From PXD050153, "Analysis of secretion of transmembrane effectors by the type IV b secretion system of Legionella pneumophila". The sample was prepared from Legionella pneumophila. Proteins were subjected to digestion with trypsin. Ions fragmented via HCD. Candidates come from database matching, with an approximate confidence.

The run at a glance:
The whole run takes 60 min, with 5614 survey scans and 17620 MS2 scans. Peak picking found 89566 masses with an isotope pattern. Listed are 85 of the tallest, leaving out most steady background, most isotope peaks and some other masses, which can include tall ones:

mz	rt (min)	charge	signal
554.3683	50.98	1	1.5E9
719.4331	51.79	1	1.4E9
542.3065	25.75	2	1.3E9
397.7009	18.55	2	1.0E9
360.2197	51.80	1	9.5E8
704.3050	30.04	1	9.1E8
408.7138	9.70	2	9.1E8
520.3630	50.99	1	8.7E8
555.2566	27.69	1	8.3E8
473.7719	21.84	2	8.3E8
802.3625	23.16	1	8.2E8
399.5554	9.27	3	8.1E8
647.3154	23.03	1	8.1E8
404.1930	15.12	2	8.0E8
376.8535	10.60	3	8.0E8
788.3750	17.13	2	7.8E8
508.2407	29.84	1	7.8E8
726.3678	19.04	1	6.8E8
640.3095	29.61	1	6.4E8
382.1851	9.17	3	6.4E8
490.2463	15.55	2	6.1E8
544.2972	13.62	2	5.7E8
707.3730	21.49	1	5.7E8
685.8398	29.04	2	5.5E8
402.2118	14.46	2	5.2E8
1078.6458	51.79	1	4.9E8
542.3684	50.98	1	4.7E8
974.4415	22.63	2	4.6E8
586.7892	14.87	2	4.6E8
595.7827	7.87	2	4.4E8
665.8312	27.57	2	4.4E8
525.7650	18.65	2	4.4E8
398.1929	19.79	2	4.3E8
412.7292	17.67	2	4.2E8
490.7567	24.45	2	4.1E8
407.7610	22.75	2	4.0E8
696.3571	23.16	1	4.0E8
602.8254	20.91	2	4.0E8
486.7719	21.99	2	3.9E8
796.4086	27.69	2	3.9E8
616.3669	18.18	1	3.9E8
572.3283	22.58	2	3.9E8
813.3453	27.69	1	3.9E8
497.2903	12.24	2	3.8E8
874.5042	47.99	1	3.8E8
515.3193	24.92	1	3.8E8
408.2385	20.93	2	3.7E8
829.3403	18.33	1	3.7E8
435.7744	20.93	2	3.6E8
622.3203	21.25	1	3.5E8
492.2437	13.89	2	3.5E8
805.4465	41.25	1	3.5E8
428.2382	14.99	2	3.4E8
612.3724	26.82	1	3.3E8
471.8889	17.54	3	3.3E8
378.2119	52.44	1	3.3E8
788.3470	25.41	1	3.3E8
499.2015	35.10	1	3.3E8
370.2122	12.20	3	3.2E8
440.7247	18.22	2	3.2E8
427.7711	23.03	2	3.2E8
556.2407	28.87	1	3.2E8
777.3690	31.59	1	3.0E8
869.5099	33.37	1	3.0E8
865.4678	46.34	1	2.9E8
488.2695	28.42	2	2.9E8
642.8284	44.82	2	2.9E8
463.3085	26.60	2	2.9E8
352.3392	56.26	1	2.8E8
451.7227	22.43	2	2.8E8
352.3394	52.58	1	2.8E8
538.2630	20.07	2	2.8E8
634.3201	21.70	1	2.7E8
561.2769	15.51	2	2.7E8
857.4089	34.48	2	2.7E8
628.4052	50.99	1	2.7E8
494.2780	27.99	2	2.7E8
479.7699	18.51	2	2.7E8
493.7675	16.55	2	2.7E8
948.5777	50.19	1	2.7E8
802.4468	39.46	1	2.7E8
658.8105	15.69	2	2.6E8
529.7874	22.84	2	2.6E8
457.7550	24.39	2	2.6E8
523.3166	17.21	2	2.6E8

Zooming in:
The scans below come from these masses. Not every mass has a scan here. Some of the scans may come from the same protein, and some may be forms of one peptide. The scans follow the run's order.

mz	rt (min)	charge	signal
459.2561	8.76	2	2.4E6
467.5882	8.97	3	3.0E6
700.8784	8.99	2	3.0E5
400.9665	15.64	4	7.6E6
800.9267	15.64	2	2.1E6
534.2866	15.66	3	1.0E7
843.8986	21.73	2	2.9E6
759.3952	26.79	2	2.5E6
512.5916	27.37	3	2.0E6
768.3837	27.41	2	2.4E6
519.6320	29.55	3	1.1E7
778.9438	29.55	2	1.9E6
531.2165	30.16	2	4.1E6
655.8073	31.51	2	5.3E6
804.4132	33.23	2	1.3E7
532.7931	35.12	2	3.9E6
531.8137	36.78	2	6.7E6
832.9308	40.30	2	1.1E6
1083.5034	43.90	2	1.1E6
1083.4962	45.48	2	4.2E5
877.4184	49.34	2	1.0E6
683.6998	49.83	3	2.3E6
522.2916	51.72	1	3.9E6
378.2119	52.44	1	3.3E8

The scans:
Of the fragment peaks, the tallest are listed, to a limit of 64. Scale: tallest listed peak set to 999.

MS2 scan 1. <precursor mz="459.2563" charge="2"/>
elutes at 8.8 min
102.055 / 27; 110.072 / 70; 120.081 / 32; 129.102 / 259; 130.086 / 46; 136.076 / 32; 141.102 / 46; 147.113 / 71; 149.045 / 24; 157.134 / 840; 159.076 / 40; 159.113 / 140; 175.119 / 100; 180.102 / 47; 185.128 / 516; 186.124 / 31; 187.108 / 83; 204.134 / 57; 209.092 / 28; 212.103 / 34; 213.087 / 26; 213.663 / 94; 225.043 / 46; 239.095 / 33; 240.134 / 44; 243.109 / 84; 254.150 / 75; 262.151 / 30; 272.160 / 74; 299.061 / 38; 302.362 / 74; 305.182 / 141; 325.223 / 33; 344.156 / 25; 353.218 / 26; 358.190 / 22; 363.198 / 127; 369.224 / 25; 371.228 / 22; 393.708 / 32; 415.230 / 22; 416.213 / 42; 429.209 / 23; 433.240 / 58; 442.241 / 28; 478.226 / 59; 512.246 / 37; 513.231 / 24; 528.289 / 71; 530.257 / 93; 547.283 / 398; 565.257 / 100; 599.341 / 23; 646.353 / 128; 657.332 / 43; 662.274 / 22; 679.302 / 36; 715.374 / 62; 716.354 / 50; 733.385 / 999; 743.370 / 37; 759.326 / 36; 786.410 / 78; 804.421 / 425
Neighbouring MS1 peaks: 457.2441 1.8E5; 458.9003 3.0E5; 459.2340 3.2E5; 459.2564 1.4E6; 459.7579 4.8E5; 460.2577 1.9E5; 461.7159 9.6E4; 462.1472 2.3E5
What each peak is: y1 at 147.113, y2 at 204.134, y3 at 305.182, y4 at 433.240, y5 at 547.283, y6 at 646.353, y7 at 733.385, y8 at 804.421, b2 at 185.128, b3 at 272.160, b4 at 371.228, y1-H2O at 129.102, y1-NH3 at 130.086, y2-H2O at 186.124, y2-NH3 at 187.108, y4-H2O at 415.230, y4-NH3 at 416.213, y5-NH3 at 530.257, y7-H2O at 715.374, y7-NH3 at 716.354, y7-H2O 2+ at 358.190, y8-H2O at 786.410, y8-H2O 2+ at 393.708, b3-H2O at 254.150, b4-H2O at 353.218, a2 at 157.134, int AS at 159.076, int NQ at 243.109, int NQT at 344.156, int SVNQ at 429.209
First choice: LASVNQTGK
Confidence in the match: very high
From: Lpg0081 family Dot/Icm T4SS effector (JBJ86_11830, A0AAN5T1D1)

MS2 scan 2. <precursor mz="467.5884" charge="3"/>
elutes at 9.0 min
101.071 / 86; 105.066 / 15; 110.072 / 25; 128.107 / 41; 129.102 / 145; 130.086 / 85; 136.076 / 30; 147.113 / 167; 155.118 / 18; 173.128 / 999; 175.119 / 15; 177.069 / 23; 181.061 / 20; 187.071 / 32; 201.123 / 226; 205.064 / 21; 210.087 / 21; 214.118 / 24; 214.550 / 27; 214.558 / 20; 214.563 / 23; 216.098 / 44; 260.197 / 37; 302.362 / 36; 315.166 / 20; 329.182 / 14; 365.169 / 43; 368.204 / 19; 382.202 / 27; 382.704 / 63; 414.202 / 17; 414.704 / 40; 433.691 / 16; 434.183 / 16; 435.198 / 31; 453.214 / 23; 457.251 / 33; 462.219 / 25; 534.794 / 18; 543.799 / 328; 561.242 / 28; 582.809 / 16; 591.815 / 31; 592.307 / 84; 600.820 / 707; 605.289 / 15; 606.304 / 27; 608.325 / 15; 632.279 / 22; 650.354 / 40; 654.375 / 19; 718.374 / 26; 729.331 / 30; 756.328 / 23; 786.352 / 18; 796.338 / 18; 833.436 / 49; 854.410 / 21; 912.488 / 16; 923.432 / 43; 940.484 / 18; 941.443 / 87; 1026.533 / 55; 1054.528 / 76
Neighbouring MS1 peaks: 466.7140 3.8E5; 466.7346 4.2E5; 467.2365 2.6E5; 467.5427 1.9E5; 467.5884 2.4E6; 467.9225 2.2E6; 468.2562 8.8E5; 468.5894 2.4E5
What each peak is: y1 at 147.113, y2 at 260.197, y6 at 608.325, y8 at 833.436, y10 2+ at 543.799, y11 2+ at 600.820, y12 2+ at 650.354, b2 at 201.123, b3 at 315.166, b10 at 1054.528, y1-H2O at 129.102, y1-NH3 at 130.086, y7-H2O at 718.374, y10-H2O 2+ at 534.794, y11-H2O 2+ at 591.815, y11-NH3 2+ at 592.307, a2 at 173.128, a10 at 1026.533, int VN at 214.118, int QS at 216.098, int NPR at 368.204, immonium Q at 101.071
First choice: TVNPRPQSSSSIK
Confidence in the match: very high
From: Lpg0081 family Dot/Icm T4SS effector (JBJ86_11830, A0AAN5T1D1)

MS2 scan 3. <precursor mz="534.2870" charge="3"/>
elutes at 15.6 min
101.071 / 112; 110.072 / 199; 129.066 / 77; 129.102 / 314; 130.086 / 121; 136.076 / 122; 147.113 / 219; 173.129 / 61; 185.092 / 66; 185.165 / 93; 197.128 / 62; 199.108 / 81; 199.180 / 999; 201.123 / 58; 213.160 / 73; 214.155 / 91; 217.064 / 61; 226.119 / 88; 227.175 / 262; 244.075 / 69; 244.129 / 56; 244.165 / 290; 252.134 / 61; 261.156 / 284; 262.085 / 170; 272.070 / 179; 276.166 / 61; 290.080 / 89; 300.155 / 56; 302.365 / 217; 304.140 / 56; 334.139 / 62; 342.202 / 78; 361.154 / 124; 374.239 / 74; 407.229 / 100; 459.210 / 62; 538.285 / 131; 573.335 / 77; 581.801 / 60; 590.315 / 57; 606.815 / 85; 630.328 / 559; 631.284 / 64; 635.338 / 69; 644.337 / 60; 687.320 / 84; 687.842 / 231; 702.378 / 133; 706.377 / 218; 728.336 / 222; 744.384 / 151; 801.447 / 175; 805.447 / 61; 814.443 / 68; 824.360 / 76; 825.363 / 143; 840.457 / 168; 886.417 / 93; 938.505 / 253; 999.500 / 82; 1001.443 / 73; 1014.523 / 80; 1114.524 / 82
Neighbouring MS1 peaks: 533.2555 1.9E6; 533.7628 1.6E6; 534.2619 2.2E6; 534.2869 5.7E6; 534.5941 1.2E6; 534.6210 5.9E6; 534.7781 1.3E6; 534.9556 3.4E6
What each peak is: y1 at 147.113, y2 at 261.156, y3 at 374.239, y5 at 573.335, y6 at 702.378, y7 at 801.447, y8 at 938.505, y9 2+ at 538.285, y10 2+ at 581.801, y11 2+ at 630.328, y12 2+ at 687.842, y13 2+ at 744.384, b2 at 227.175, b3 at 342.202, y1-H2O at 129.102, y1-NH3 at 130.086, y2-NH3 at 244.129, a2 at 199.180, int PS at 185.092, int VEA at 300.155, int PSHH at 459.210, int PSHHVE at 687.320, immonium Q at 101.071, immonium H at 110.072
First choice: ILDPSHHVEAQINK
Confidence in the match: very high
From: Lpg0081 family Dot/Icm T4SS effector (JBJ86_11830, A0AAN5T1D1)

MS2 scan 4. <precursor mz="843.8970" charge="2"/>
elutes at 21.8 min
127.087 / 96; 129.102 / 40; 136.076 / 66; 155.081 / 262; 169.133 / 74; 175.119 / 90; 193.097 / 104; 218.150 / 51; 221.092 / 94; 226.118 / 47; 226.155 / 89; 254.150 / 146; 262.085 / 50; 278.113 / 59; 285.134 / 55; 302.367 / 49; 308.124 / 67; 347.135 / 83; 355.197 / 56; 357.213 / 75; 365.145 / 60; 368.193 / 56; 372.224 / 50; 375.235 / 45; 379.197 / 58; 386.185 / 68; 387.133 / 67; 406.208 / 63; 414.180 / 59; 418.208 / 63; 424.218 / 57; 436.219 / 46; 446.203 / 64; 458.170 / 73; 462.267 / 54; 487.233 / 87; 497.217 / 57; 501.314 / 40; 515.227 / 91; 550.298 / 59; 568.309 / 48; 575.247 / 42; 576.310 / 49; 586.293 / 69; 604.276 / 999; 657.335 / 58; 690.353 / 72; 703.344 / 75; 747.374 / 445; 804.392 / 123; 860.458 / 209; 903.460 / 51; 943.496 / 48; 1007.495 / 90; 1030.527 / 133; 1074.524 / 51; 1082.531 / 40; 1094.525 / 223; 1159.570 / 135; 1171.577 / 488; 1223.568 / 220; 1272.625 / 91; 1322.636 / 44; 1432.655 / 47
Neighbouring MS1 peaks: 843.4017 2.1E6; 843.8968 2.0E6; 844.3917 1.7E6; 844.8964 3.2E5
What each peak is: y1 at 175.119, y3 at 375.235, y4 at 462.267, y5 at 576.310, y6 at 690.353, y7 at 747.374, y8 at 860.458, y9 at 1007.495, y10 at 1094.525, y11 at 1223.568, y12 at 1322.636, b2 at 221.092, b3 at 278.113, b4 at 365.145, y9-CH4SO at 943.496, y10-CH4SO at 1030.527, y11-CH4SO at 1159.570, b4-H2O at 347.135, b5-H2O at 446.203, b6-H2O at 575.247, a2 at 193.097, int YGS at 308.124, immonium Y at 136.076
First choice: GYGSVESM(ox)IGNNSSIR
Confidence in the match: high
From: Lpg0081 family Dot/Icm T4SS effector (JBJ86_11830, A0AAN5T1D1)

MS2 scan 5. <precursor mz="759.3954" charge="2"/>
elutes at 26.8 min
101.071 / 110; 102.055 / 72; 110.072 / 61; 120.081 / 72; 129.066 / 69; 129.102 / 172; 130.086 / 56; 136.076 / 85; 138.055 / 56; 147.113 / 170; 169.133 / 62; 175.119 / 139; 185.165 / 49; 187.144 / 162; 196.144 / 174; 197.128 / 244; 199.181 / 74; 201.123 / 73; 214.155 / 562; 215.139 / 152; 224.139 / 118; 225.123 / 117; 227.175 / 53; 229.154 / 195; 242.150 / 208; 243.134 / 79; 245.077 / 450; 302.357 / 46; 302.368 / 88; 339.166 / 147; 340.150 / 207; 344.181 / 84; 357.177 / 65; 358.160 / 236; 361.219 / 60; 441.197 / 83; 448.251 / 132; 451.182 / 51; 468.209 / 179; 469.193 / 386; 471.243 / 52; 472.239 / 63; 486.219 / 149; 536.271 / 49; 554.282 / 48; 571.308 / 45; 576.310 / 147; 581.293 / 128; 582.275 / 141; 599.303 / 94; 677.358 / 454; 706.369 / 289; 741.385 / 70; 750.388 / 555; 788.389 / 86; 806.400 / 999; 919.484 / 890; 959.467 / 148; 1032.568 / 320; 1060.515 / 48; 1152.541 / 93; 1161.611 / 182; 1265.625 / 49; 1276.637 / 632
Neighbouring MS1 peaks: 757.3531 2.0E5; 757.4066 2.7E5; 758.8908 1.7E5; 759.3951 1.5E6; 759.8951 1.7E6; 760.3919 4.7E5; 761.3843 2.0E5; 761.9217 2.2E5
What each peak is: y1 at 175.119, y3 at 361.219, y4 at 448.251, y5 at 576.310, y6 at 677.358, y7 at 806.400, y8 at 919.484, y9 at 1032.568, y10 at 1161.611, y11 at 1276.637, b2 at 242.150, b3 at 357.177, b4 at 486.219, b5 at 599.303, y7-H2O at 788.389, b2-H2O at 224.139, b2-NH3 at 225.123, b3-H2O at 339.166, b3-NH3 at 340.150, b4-H2O at 468.209, b4-NH3 at 469.193, b5-H2O at 581.293, b5-NH3 at 582.275, a1 at 101.071, a2 at 214.155, a5 at 571.308, precursor-H2O 2+ at 750.388, int LI-CO at 199.181, int EL-CO at 215.139, int LI at 227.175, int EL at 243.134, int DE at 245.077, int IET at 344.181, int IDE at 358.160, int IDEL at 471.243, int IETQ at 472.239, immonium E at 102.055
First choice: QIDELIETQSSVR
Confidence in the match: very high
From: Lpg0081 family Dot/Icm T4SS effector (JBJ86_11830, A0AAN5T1D1)

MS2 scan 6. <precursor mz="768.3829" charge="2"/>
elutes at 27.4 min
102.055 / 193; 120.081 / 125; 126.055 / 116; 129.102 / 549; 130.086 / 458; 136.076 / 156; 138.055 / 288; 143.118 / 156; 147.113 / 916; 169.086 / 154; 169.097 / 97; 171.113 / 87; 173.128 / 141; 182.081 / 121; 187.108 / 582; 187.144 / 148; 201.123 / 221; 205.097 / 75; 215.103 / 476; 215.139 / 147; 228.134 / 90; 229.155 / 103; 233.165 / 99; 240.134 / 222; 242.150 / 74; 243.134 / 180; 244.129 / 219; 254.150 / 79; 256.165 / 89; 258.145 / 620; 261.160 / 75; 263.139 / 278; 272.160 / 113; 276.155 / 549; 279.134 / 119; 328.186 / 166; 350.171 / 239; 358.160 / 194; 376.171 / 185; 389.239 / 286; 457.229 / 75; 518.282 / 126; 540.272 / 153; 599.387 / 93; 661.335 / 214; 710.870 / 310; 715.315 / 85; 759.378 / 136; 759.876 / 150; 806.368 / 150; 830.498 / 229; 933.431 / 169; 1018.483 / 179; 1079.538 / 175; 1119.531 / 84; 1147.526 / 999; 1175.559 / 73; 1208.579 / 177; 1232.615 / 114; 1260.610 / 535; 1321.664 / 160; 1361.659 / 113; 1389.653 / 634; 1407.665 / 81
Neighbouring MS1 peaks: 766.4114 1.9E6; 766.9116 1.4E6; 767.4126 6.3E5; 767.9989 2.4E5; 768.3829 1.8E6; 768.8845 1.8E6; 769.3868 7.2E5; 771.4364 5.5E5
What each peak is: y1 at 147.113, y2 at 276.155, y3 at 389.239, y4 at 518.282, y8 at 1079.538, y8 2+ at 540.272, y9 at 1208.579, y10 at 1321.664, y10 2+ at 661.335, y11 2+ at 710.870, b2 at 215.103, b3 at 328.186, b4 at 457.229, b8 at 1018.483, b9 at 1147.526, b10 at 1260.610, b11 at 1389.653, y1-H2O at 129.102, y1-NH3 at 130.086, y2-H2O at 258.145, a2 at 187.108, a9 at 1119.531, a10 at 1232.615, a11 at 1361.659, precursor-H2O 2+ at 759.378, precursor-NH3 2+ at 759.876, int LE-CO at 215.139, int LE at 243.134, immonium E at 102.055, immonium F at 120.081
First choice: DVLEFREEEIEK
Confidence in the match: very high
From: Lpg0081 family Dot/Icm T4SS effector (JBJ86_11830, A0AAN5T1D1)

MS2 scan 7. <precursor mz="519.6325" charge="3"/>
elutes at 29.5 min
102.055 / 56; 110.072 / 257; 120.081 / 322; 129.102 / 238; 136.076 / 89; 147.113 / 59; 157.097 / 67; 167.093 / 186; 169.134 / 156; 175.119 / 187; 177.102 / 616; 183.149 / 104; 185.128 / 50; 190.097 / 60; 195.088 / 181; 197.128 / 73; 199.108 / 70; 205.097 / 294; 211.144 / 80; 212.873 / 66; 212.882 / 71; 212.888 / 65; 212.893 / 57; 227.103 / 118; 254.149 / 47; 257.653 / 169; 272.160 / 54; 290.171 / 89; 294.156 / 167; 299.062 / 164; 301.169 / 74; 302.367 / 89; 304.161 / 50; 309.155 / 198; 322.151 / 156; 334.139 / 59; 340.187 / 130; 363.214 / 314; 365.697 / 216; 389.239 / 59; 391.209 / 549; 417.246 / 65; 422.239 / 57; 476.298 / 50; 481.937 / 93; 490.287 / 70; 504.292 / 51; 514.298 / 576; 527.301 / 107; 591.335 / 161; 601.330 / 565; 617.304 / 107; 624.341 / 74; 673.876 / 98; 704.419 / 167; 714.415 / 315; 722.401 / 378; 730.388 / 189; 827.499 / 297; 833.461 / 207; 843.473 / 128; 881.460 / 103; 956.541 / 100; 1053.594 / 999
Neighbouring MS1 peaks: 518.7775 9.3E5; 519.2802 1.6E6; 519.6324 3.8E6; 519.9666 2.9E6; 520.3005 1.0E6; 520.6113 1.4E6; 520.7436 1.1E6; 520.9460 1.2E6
What each peak is: y1 at 175.119, y2 at 304.161, y3 at 417.246, y4 at 514.298, y4 2+ at 257.653, y5 at 601.330, y5 2+ at 301.169, y6 at 714.415, y7 at 827.499, y9 at 1053.594, y9 2+ at 527.301, y11 2+ at 624.341, y12 2+ at 673.876, y13 2+ at 722.401, y13 3+ at 481.937, b2 at 211.144, b5 at 504.292, b7 at 730.388, b7 2+ at 365.697, b8 at 843.473, b8 2+ at 422.239, a2 at 183.149, a5 at 476.298, int VG-CO at 129.102, int VG at 157.097, int GH-CO at 167.093, int PV-CO at 169.134, int GH at 195.088, int PV at 197.128, int PE-CO at 199.108, int PE at 227.103, int PVG at 254.149, int VGH at 294.156, int PEL at 340.187, int PVGH at 391.209, int PVGHPE at 617.304, immonium E at 102.055, immonium H at 110.072
First choice: IPVGHPELLSPIER
Confidence in the match: very high
From: Lpg0081 family Dot/Icm T4SS effector (JBJ86_11830, A0AAN5T1D1)

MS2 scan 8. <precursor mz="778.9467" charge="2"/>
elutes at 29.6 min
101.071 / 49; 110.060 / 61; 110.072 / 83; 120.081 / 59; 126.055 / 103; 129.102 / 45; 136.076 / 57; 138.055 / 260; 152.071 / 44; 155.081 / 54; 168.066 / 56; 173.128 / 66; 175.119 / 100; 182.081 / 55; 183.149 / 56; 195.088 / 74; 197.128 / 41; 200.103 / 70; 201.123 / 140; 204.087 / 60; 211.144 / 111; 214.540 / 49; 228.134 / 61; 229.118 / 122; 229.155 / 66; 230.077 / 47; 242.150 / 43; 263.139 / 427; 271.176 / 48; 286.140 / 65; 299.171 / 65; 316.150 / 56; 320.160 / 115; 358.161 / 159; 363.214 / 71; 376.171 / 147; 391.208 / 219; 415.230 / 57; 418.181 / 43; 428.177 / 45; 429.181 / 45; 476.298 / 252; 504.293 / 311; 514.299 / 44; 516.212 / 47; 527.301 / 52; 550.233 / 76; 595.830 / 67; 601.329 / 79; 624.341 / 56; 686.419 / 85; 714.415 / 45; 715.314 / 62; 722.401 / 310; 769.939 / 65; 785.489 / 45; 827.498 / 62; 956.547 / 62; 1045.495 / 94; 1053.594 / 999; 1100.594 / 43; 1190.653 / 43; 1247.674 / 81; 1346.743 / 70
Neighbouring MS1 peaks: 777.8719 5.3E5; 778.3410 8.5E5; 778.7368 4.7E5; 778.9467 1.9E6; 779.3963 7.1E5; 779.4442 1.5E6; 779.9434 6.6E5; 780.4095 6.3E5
Same neutral mass as scan 7, at another charge and at about the same time. Recurring here: that scan's y4, y5, y6, y7, y9, y9 2+, y11 2+ and y13 2+.
What each peak is: y1 at 175.119, y4 at 514.299, y5 at 601.329, y6 at 714.415, y7 at 827.498, y9 at 1053.594, y9 2+ at 527.301, y10 at 1190.653, y10 2+ at 595.830, y11 at 1247.674, y11 2+ at 624.341, y12 at 1346.743, y13 2+ at 722.401, b2 at 211.144, b5 at 504.293, a2 at 183.149, a5 at 476.298, precursor-H2O 2+ at 769.939, int LS-CO at 173.128, int GH at 195.088, int PV at 197.128, int LS at 201.123, int PVGH at 391.208, immonium H at 110.072
First choice: IPVGHPELLSPIER
Confidence in the match: very high
From: Lpg0081 family Dot/Icm T4SS effector (JBJ86_11830, A0AAN5T1D1)

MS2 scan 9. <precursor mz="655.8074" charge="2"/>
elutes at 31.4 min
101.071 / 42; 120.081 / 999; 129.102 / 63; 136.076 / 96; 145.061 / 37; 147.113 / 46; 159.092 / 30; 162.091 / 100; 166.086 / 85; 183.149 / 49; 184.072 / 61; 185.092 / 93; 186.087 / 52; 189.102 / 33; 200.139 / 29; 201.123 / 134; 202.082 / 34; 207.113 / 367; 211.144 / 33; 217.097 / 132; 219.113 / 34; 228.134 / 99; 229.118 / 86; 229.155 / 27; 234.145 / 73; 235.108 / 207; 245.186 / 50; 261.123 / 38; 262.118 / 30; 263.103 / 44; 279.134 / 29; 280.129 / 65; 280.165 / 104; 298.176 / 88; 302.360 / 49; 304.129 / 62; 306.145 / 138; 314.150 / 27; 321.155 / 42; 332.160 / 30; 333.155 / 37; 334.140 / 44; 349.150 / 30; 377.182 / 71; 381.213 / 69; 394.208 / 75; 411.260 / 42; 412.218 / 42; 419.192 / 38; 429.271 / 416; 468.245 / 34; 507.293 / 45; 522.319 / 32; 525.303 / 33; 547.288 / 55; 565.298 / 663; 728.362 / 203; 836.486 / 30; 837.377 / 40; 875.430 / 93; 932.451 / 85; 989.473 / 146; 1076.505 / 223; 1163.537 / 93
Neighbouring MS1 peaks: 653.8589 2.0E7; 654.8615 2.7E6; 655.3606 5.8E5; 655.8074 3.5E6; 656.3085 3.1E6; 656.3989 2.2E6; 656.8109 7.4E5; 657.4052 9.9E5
What each peak is: y1 at 147.113, y2 at 234.145, y3 at 381.213, y4 at 468.245, y5 at 565.298, y6 at 728.362, y7 at 875.430, y8 at 932.451, y9 at 989.473, y10 at 1076.505, y11 at 1163.537, b2 at 235.108, y1-H2O at 129.102, y5-H2O at 547.288, b2-H2O at 217.097, b3-H2O at 304.129, a2 at 207.113, int SG at 145.061, int SGG-H2O at 184.072, int PS at 185.092, int SGG at 202.082, int YP at 261.123, int GGF at 262.118, int PSF-H2O at 314.150, int PSF at 332.160, int SGGF at 349.150, int PSFS at 419.192, immonium F at 120.081, immonium Y at 136.076
First choice: FSSGGFYPSFSK
Confidence in the match: very high
From: Lpg0081 family Dot/Icm T4SS effector (JBJ86_11830, A0AAN5T1D1)

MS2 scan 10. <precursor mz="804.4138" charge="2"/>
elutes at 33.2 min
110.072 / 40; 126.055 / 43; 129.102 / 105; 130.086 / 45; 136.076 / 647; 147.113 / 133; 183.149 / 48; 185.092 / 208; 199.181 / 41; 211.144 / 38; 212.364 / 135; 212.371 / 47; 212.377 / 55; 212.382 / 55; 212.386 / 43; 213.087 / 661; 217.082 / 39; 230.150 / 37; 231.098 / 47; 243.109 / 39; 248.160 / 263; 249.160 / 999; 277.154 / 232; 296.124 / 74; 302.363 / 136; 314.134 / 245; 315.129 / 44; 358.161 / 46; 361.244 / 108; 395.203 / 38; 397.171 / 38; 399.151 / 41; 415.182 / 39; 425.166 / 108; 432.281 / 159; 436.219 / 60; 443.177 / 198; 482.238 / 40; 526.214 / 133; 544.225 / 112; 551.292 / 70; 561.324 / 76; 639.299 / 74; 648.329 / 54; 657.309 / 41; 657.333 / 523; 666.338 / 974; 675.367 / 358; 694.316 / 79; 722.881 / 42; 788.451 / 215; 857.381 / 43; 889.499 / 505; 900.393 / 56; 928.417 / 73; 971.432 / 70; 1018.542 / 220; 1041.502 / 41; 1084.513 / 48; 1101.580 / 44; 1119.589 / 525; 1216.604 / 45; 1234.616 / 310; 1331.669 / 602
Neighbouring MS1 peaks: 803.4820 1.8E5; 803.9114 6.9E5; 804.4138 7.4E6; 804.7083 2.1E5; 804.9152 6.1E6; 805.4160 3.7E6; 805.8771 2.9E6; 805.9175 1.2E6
What each peak is: y1 at 147.113, y2 at 248.160, y3 at 361.244, y4 at 432.281, y5 at 561.324, y6 at 675.367, y7 at 788.451, y8 at 889.499, y9 at 1018.542, y10 at 1119.589, y11 at 1234.616, y12 at 1331.669, y12 2+ at 666.338, y13 2+ at 722.881, b2 at 277.154, y1-H2O at 129.102, y1-NH3 at 130.086, y2-H2O at 230.150, y10-H2O at 1101.580, y10-H2O 2+ at 551.292, y11-H2O at 1216.604, y12-H2O 2+ at 657.333, a2 at 249.160, int LP-CO at 183.149, int PD-CO at 185.092, int LP at 211.144, int PD at 213.087, int DT at 217.082, int TE at 231.098, int PDT-H2O at 296.124, int PDT at 314.134, int NEA at 315.129, int PDTE at 443.177, int PDTET at 544.225, int PDTETI at 657.309, immonium Y at 136.076
First choice: YLPDTETINEALTK
Confidence in the match: very high
From: Lpg0081 family Dot/Icm T4SS effector (JBJ86_11830, A0AAN5T1D1)

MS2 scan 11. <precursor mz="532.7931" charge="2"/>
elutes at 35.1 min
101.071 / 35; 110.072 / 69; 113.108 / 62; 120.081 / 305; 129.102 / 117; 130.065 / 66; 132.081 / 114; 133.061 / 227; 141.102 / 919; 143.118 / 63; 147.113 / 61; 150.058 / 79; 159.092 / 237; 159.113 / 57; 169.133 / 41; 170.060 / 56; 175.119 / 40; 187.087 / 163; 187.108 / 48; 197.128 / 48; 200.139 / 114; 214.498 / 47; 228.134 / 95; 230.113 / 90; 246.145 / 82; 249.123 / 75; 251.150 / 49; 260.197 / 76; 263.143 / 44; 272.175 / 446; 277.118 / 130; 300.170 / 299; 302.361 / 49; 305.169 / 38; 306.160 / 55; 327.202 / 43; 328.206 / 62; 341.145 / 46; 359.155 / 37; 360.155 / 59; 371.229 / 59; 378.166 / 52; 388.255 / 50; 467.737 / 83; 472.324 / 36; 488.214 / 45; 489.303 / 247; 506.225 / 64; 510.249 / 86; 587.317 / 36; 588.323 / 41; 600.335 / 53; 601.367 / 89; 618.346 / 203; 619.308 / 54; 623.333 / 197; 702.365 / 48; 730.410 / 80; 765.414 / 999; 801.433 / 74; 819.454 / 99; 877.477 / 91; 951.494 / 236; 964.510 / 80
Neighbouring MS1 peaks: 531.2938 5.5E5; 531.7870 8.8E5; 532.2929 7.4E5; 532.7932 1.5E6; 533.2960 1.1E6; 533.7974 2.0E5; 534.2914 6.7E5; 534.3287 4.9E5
What each peak is: y1 at 147.113, y2 at 260.197, y3 at 388.255, y4 at 489.303, y5 at 618.346, y6 at 765.414, y7 at 951.494, b2 at 300.170, y1-H2O at 129.102, y3-NH3 at 371.229, y5-H2O at 600.335, y7-NH3 2+ at 467.737, a2 at 272.175, int TQ at 230.113, int FE-CO at 249.123, int FE at 277.118, int ETQ-H2O at 341.145, int ETQ at 359.155, int FET-H2O at 360.155, int FET at 378.166, int FETQ at 506.225, immonium Q at 101.071, immonium F at 120.081, immonium W at 159.092
First choice: IWFETQLK
Confidence in the match: very high
From: Lpg0081 family Dot/Icm T4SS effector (JBJ86_11830, A0AAN5T1D1)

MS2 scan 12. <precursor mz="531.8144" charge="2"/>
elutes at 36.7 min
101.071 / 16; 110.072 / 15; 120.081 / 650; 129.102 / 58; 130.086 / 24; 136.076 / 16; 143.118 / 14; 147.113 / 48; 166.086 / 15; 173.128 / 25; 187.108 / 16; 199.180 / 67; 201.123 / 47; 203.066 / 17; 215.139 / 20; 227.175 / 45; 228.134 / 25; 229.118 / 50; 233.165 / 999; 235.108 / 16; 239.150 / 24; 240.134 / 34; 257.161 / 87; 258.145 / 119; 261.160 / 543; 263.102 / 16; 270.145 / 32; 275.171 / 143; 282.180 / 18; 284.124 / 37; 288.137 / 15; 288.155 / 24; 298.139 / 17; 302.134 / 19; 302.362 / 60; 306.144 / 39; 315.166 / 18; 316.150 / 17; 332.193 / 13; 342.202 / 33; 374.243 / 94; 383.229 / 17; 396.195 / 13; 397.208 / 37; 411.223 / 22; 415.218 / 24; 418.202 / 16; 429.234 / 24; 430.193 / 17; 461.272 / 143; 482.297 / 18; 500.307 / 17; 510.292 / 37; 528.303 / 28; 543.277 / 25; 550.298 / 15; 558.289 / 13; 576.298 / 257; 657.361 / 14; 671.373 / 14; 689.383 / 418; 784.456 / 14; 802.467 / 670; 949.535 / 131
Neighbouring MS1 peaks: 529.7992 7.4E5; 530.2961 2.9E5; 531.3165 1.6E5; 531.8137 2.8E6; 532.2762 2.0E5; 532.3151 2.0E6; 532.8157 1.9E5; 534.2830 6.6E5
What each peak is: y1 at 147.113, y2 at 275.171, y4 at 461.272, y5 at 576.298, y7 at 802.467, y8 at 949.535, b2 at 261.160, b3 at 374.243, b6 at 689.383, y1-H2O at 129.102, y1-NH3 at 130.086, y2-H2O at 257.161, y2-NH3 at 258.145, y5-H2O at 558.289, y7-H2O at 784.456, b6-H2O at 671.373, a2 at 233.165, int SV at 187.108, int LL-CO at 199.180, int LD-CO at 201.123, int DS at 203.066, int LL at 227.175, int VQ at 228.134, int LD at 229.118, int DSV-H2O at 284.124, int LDS-H2O at 298.139, int DSV at 302.134, int SVQ at 315.166, int LDS at 316.150, int LLD at 342.202, int LDSV at 415.218, int LLDS at 429.234, int DSVQ at 430.193, immonium Q at 101.071, immonium F at 120.081
First choice: LFLLDSVQK
Confidence in the match: very high
From: Lpg0081 family Dot/Icm T4SS effector (JBJ86_11830, A0AAN5T1D1)

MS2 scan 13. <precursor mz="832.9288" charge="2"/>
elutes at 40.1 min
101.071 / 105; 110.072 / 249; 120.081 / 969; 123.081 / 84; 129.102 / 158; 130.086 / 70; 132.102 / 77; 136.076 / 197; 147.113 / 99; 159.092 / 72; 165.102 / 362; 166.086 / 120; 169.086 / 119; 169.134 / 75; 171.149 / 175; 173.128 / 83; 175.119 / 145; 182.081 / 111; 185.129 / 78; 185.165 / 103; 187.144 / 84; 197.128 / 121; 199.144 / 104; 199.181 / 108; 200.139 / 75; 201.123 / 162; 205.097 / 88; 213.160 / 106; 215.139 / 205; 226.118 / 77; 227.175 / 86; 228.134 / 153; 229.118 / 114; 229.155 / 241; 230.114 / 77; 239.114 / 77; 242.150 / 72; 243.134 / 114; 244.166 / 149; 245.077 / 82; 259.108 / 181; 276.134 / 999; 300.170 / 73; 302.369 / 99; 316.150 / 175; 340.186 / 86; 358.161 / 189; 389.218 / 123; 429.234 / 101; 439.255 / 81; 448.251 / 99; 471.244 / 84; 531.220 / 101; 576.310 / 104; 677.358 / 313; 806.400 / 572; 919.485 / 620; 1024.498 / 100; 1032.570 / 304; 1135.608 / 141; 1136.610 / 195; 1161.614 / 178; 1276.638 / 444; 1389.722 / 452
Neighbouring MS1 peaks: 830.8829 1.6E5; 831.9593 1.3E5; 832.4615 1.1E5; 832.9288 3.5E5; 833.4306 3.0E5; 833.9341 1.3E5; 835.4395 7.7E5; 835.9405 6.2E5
Against scan 5, the neutral mass is about 147.07 Da heavier. Shared peaks include scan 5's y4, y5, y6, y7, y8, y9, y10 and y11. Shifted by that mass: scan 5's b2 to 389.218 (b3 here).
What each peak is: y1 at 175.119, y4 at 448.251, y5 at 576.310, y6 at 677.358, y7 at 806.400, y8 at 919.485, y9 at 1032.570, y10 at 1161.614, y11 at 1276.638, y12 at 1389.722, b2 at 276.134, b3 at 389.218, b2-NH3 at 259.108, int LI-CO at 199.181, int ID-CO at 201.123, int EL-CO at 215.139, int LI at 227.175, int ID at 229.118, int TQ at 230.114, int QI at 242.150, int EL at 243.134, int DE at 245.077, int IDE at 358.161, int IDEL at 471.244, immonium Q at 101.071, immonium F at 120.081
First choice: FQIDELIETQSSVR
Confidence in the match: very high
From: Lpg0081 family Dot/Icm T4SS effector (JBJ86_11830, A0AAN5T1D1)

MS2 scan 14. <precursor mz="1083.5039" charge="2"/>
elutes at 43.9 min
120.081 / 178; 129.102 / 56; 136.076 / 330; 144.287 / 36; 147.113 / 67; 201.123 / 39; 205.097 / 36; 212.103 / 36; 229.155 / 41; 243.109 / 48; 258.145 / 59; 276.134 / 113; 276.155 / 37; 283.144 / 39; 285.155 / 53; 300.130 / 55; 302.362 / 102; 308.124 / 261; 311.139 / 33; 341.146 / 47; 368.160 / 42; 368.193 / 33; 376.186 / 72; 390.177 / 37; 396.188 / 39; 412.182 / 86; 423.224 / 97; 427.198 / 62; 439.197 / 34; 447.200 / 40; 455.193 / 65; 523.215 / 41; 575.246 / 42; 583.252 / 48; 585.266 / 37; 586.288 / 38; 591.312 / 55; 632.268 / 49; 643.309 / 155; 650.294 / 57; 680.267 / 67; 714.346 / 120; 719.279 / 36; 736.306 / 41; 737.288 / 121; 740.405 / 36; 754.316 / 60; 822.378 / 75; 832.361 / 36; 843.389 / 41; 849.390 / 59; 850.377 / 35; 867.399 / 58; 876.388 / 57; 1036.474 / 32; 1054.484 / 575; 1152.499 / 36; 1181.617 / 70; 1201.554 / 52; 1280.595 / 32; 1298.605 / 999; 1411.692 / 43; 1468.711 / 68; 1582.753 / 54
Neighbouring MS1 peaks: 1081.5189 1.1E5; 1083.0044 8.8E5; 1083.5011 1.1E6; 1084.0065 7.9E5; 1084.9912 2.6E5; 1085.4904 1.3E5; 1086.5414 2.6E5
What each peak is: y1 at 147.113, y2 at 276.155, y3 at 423.224, y4 at 586.288, y5 at 643.309, y6 at 714.346, y7 at 843.389, y9 at 1054.484, y10 at 1201.554, y11 at 1298.605, y12 at 1411.692, y13 at 1468.711, y14 at 1582.753, b3 at 308.124, b4 at 455.193, b5 at 583.252, b7 at 754.316, b8 at 867.399, y1-H2O at 129.102, y2-H2O at 258.145, y9-H2O at 1036.474, y11-H2O at 1280.595, b6-NH3 at 680.267, b7-H2O at 736.306, b7-NH3 at 737.288, b8-H2O at 849.390, b8-NH3 at 850.377, a4 at 427.198, int PN at 212.103, int QN at 243.109, int FQ at 276.134, int YF-CO at 283.144, int NGL at 285.155, int QNG at 300.130, int YF at 311.139, int PNE at 341.146, int GYF at 368.160, int FQN at 390.177, int PNEA at 412.182, int YFQ at 439.197, int FQNG at 447.200, int PFPNE at 585.266, int PNEAGY at 632.268, immonium F at 120.081, immonium Y at 136.076
First choice: SGYFQNGLPFPNEAGYFEK with an M+1 precursor
Confidence in the match: very high
From: Lpg0081 family Dot/Icm T4SS effector (JBJ86_11830, A0AAN5T1D1)

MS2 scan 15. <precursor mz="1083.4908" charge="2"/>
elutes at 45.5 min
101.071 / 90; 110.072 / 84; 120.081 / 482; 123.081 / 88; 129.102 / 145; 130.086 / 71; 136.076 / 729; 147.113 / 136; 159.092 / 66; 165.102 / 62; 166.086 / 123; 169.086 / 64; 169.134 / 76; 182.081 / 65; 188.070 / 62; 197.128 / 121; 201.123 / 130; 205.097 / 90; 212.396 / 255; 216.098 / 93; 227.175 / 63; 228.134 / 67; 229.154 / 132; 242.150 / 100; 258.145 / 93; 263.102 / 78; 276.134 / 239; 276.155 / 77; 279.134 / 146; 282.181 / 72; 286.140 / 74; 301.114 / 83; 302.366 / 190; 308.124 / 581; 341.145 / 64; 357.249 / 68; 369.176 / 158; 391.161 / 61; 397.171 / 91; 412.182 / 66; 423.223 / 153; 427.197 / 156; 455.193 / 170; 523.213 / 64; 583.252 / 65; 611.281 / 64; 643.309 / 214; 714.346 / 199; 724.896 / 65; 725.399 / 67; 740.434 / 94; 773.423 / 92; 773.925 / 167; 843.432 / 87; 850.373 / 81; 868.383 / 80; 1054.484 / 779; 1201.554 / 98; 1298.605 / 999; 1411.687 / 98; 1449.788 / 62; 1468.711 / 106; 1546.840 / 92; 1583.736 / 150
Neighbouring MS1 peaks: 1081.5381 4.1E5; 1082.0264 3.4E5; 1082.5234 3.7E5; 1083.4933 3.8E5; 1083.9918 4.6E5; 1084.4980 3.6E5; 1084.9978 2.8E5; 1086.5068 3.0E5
What each peak is: y1 at 147.113, y2 at 276.155, y3 at 423.223, y5 at 643.309, y6 at 714.346, y9 at 1054.484, y10 at 1201.554, y11 at 1298.605, y12 at 1411.687, y13 at 1468.711, y14 at 1583.736, b3 at 308.124, b4 at 455.193, b5 at 583.252, b8 at 868.383, y1-H2O at 129.102, y1-NH3 at 130.086, y2-H2O at 258.145, b8-H2O at 850.373, a4 at 427.197, int FQ at 276.134, int N(deam)GL at 286.140, int QN(deam)G at 301.114, int PNE at 341.145, int FQN(deam) at 391.161, int PNEA at 412.182, immonium Q at 101.071, immonium F at 120.081, immonium Y at 136.076
First choice: SGYFQN(deam)GLPFPNEAGYFEK
Confidence in the match: very high
From: Lpg0081 family Dot/Icm T4SS effector (JBJ86_11830, A0AAN5T1D1)

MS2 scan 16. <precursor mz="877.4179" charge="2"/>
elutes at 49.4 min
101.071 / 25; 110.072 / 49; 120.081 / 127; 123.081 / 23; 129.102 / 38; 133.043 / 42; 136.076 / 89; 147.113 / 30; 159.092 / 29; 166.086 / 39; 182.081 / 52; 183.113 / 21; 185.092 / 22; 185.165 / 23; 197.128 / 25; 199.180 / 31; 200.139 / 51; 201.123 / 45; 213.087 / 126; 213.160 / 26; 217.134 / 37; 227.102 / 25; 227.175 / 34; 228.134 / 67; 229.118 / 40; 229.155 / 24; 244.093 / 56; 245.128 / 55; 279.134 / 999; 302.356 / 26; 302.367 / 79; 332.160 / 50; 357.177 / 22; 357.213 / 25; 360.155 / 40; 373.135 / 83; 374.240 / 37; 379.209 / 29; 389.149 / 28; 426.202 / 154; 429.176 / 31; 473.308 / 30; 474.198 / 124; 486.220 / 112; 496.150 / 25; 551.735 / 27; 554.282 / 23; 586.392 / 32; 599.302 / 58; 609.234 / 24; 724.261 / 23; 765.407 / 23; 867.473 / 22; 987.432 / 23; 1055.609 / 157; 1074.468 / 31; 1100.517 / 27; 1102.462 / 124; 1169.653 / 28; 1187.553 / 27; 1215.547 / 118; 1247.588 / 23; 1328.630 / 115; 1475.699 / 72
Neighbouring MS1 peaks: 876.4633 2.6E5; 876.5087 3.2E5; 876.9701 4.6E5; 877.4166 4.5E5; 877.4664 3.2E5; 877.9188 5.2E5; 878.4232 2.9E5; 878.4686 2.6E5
What each peak is: y1 at 182.081, y2 at 279.134, y3 at 426.202, b2 at 229.118, b3 at 389.149, b5 at 609.234, b6 at 724.261, b9 at 1102.462, b9 2+ at 551.735, b10 at 1215.547, b11 at 1328.630, b12 at 1475.699, a2 at 201.123, a9 at 1074.468, a10 at 1187.553, int II-CO at 199.180, int FP-CO at 217.134, int II at 227.175, int FP at 245.128, int DIQ at 357.177, int IQH at 379.209, int DC(cam)GY at 496.150, immonium Q at 101.071, immonium H at 110.072, immonium F at 120.081, immonium C(cam) at 133.043, immonium Y at 136.076
First choice: IDC(cam)GYDIQHIIFPY
Confidence in the match: very high
From: Lpg0081 family Dot/Icm T4SS effector (JBJ86_11830, A0AAN5T1D1)

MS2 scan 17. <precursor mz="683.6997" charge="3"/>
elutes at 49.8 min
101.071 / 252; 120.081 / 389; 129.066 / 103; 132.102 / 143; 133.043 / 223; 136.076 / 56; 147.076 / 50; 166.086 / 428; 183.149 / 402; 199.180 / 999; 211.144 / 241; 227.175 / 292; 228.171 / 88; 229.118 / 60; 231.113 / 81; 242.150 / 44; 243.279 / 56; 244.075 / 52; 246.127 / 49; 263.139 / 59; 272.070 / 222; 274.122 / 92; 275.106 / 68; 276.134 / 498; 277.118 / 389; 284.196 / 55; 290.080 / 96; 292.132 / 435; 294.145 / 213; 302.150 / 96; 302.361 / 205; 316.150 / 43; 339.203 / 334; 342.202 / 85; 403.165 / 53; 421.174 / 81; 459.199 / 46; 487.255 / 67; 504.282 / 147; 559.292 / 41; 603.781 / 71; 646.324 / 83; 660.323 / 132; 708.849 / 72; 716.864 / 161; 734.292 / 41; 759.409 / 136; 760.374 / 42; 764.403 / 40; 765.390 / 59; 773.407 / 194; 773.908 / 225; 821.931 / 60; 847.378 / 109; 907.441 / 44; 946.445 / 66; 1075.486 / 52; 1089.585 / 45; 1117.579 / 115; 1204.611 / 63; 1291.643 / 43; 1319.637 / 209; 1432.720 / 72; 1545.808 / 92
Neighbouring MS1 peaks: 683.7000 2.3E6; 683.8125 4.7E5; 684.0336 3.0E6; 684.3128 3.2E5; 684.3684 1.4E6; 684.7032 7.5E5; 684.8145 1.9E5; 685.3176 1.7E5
What each peak is: y1 at 166.086, y2 at 294.145, y4 at 504.282, b2 at 227.175, b3 at 342.202, b13 at 1432.720, b13 2+ at 716.864, b14 at 1545.808, b14 2+ at 773.407, b15 2+ at 821.931, y2-H2O at 276.134, y2-NH3 at 277.118, y4-NH3 at 487.255, b14-H2O 2+ at 764.403, a2 at 199.180, int IDS at 316.150, int PIQ at 339.203, immonium Q at 101.071, immonium F at 120.081, b14 2+ iso1 at 773.908
First choice: IIDSPLFSHLHDGLPIQF
Confidence in the match: high
From: Lpg0081 family Dot/Icm T4SS effector (JBJ86_11830, A0AAN5T1D1)

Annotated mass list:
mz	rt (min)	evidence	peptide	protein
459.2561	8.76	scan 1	LASVNQTGK	Lpg0081 family Dot/Icm T4SS effector (A0AAN5T1D1)
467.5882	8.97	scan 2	TVNPRPQSSSSIK	Lpg0081 family Dot/Icm T4SS effector (A0AAN5T1D1)
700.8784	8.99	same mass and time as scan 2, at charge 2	TVNPRPQSSSSIK	Lpg0081 family Dot/Icm T4SS effector (A0AAN5T1D1)
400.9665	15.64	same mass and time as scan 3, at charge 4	ILDPSHHVEAQINK	Lpg0081 family Dot/Icm T4SS effector (A0AAN5T1D1)
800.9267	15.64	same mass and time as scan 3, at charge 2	ILDPSHHVEAQINK	Lpg0081 family Dot/Icm T4SS effector (A0AAN5T1D1)
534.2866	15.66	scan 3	ILDPSHHVEAQINK	Lpg0081 family Dot/Icm T4SS effector (A0AAN5T1D1)
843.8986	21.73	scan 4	GYGSVESM(ox)IGNNSSIR	Lpg0081 family Dot/Icm T4SS effector (A0AAN5T1D1)
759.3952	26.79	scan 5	QIDELIETQSSVR	Lpg0081 family Dot/Icm T4SS effector (A0AAN5T1D1)
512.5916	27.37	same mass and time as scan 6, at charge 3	DVLEFREEEIEK	Lpg0081 family Dot/Icm T4SS effector (A0AAN5T1D1)
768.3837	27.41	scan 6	DVLEFREEEIEK	Lpg0081 family Dot/Icm T4SS effector (A0AAN5T1D1)
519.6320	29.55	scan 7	IPVGHPELLSPIER	Lpg0081 family Dot/Icm T4SS effector (A0AAN5T1D1)
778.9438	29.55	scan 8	IPVGHPELLSPIER	Lpg0081 family Dot/Icm T4SS effector (A0AAN5T1D1)
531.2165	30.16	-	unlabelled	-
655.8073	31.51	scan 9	FSSGGFYPSFSK	Lpg0081 family Dot/Icm T4SS effector (A0AAN5T1D1)
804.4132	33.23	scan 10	YLPDTETINEALTK	Lpg0081 family Dot/Icm T4SS effector (A0AAN5T1D1)
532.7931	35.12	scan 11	IWFETQLK	Lpg0081 family Dot/Icm T4SS effector (A0AAN5T1D1)
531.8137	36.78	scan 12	LFLLDSVQK	Lpg0081 family Dot/Icm T4SS effector (A0AAN5T1D1)
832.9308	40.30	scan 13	FQIDELIETQSSVR	Lpg0081 family Dot/Icm T4SS effector (A0AAN5T1D1)
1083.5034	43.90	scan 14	SGYFQNGLPFPNEAGYFEK with an M+1 precursor	Lpg0081 family Dot/Icm T4SS effector (A0AAN5T1D1)
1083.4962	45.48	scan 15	SGYFQN(deam)GLPFPNEAGYFEK	Lpg0081 family Dot/Icm T4SS effector (A0AAN5T1D1)
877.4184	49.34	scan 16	IDC(cam)GYDIQHIIFPY	Lpg0081 family Dot/Icm T4SS effector (A0AAN5T1D1)
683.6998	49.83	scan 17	IIDSPLFSHLHDGLPIQF	Lpg0081 family Dot/Icm T4SS effector (A0AAN5T1D1)
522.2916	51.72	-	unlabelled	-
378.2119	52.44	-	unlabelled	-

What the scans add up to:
- Scans 1, 2, 3, 4, 5, 6, 7, 8, 9, 10, 11, 12, 13, 14, 15, 16 and 17: 15 peptides of Lpg0081 family Dot/Icm T4SS effector (JBJ86_11830, A0AAN5T1D1). These scans cover residues 23-30, 38-51, 58-71, 82-114, 168-194, 223-234, 257-265, 286-299, 351-362, 382-397, 408-421 and 428-440 of its 441 residues.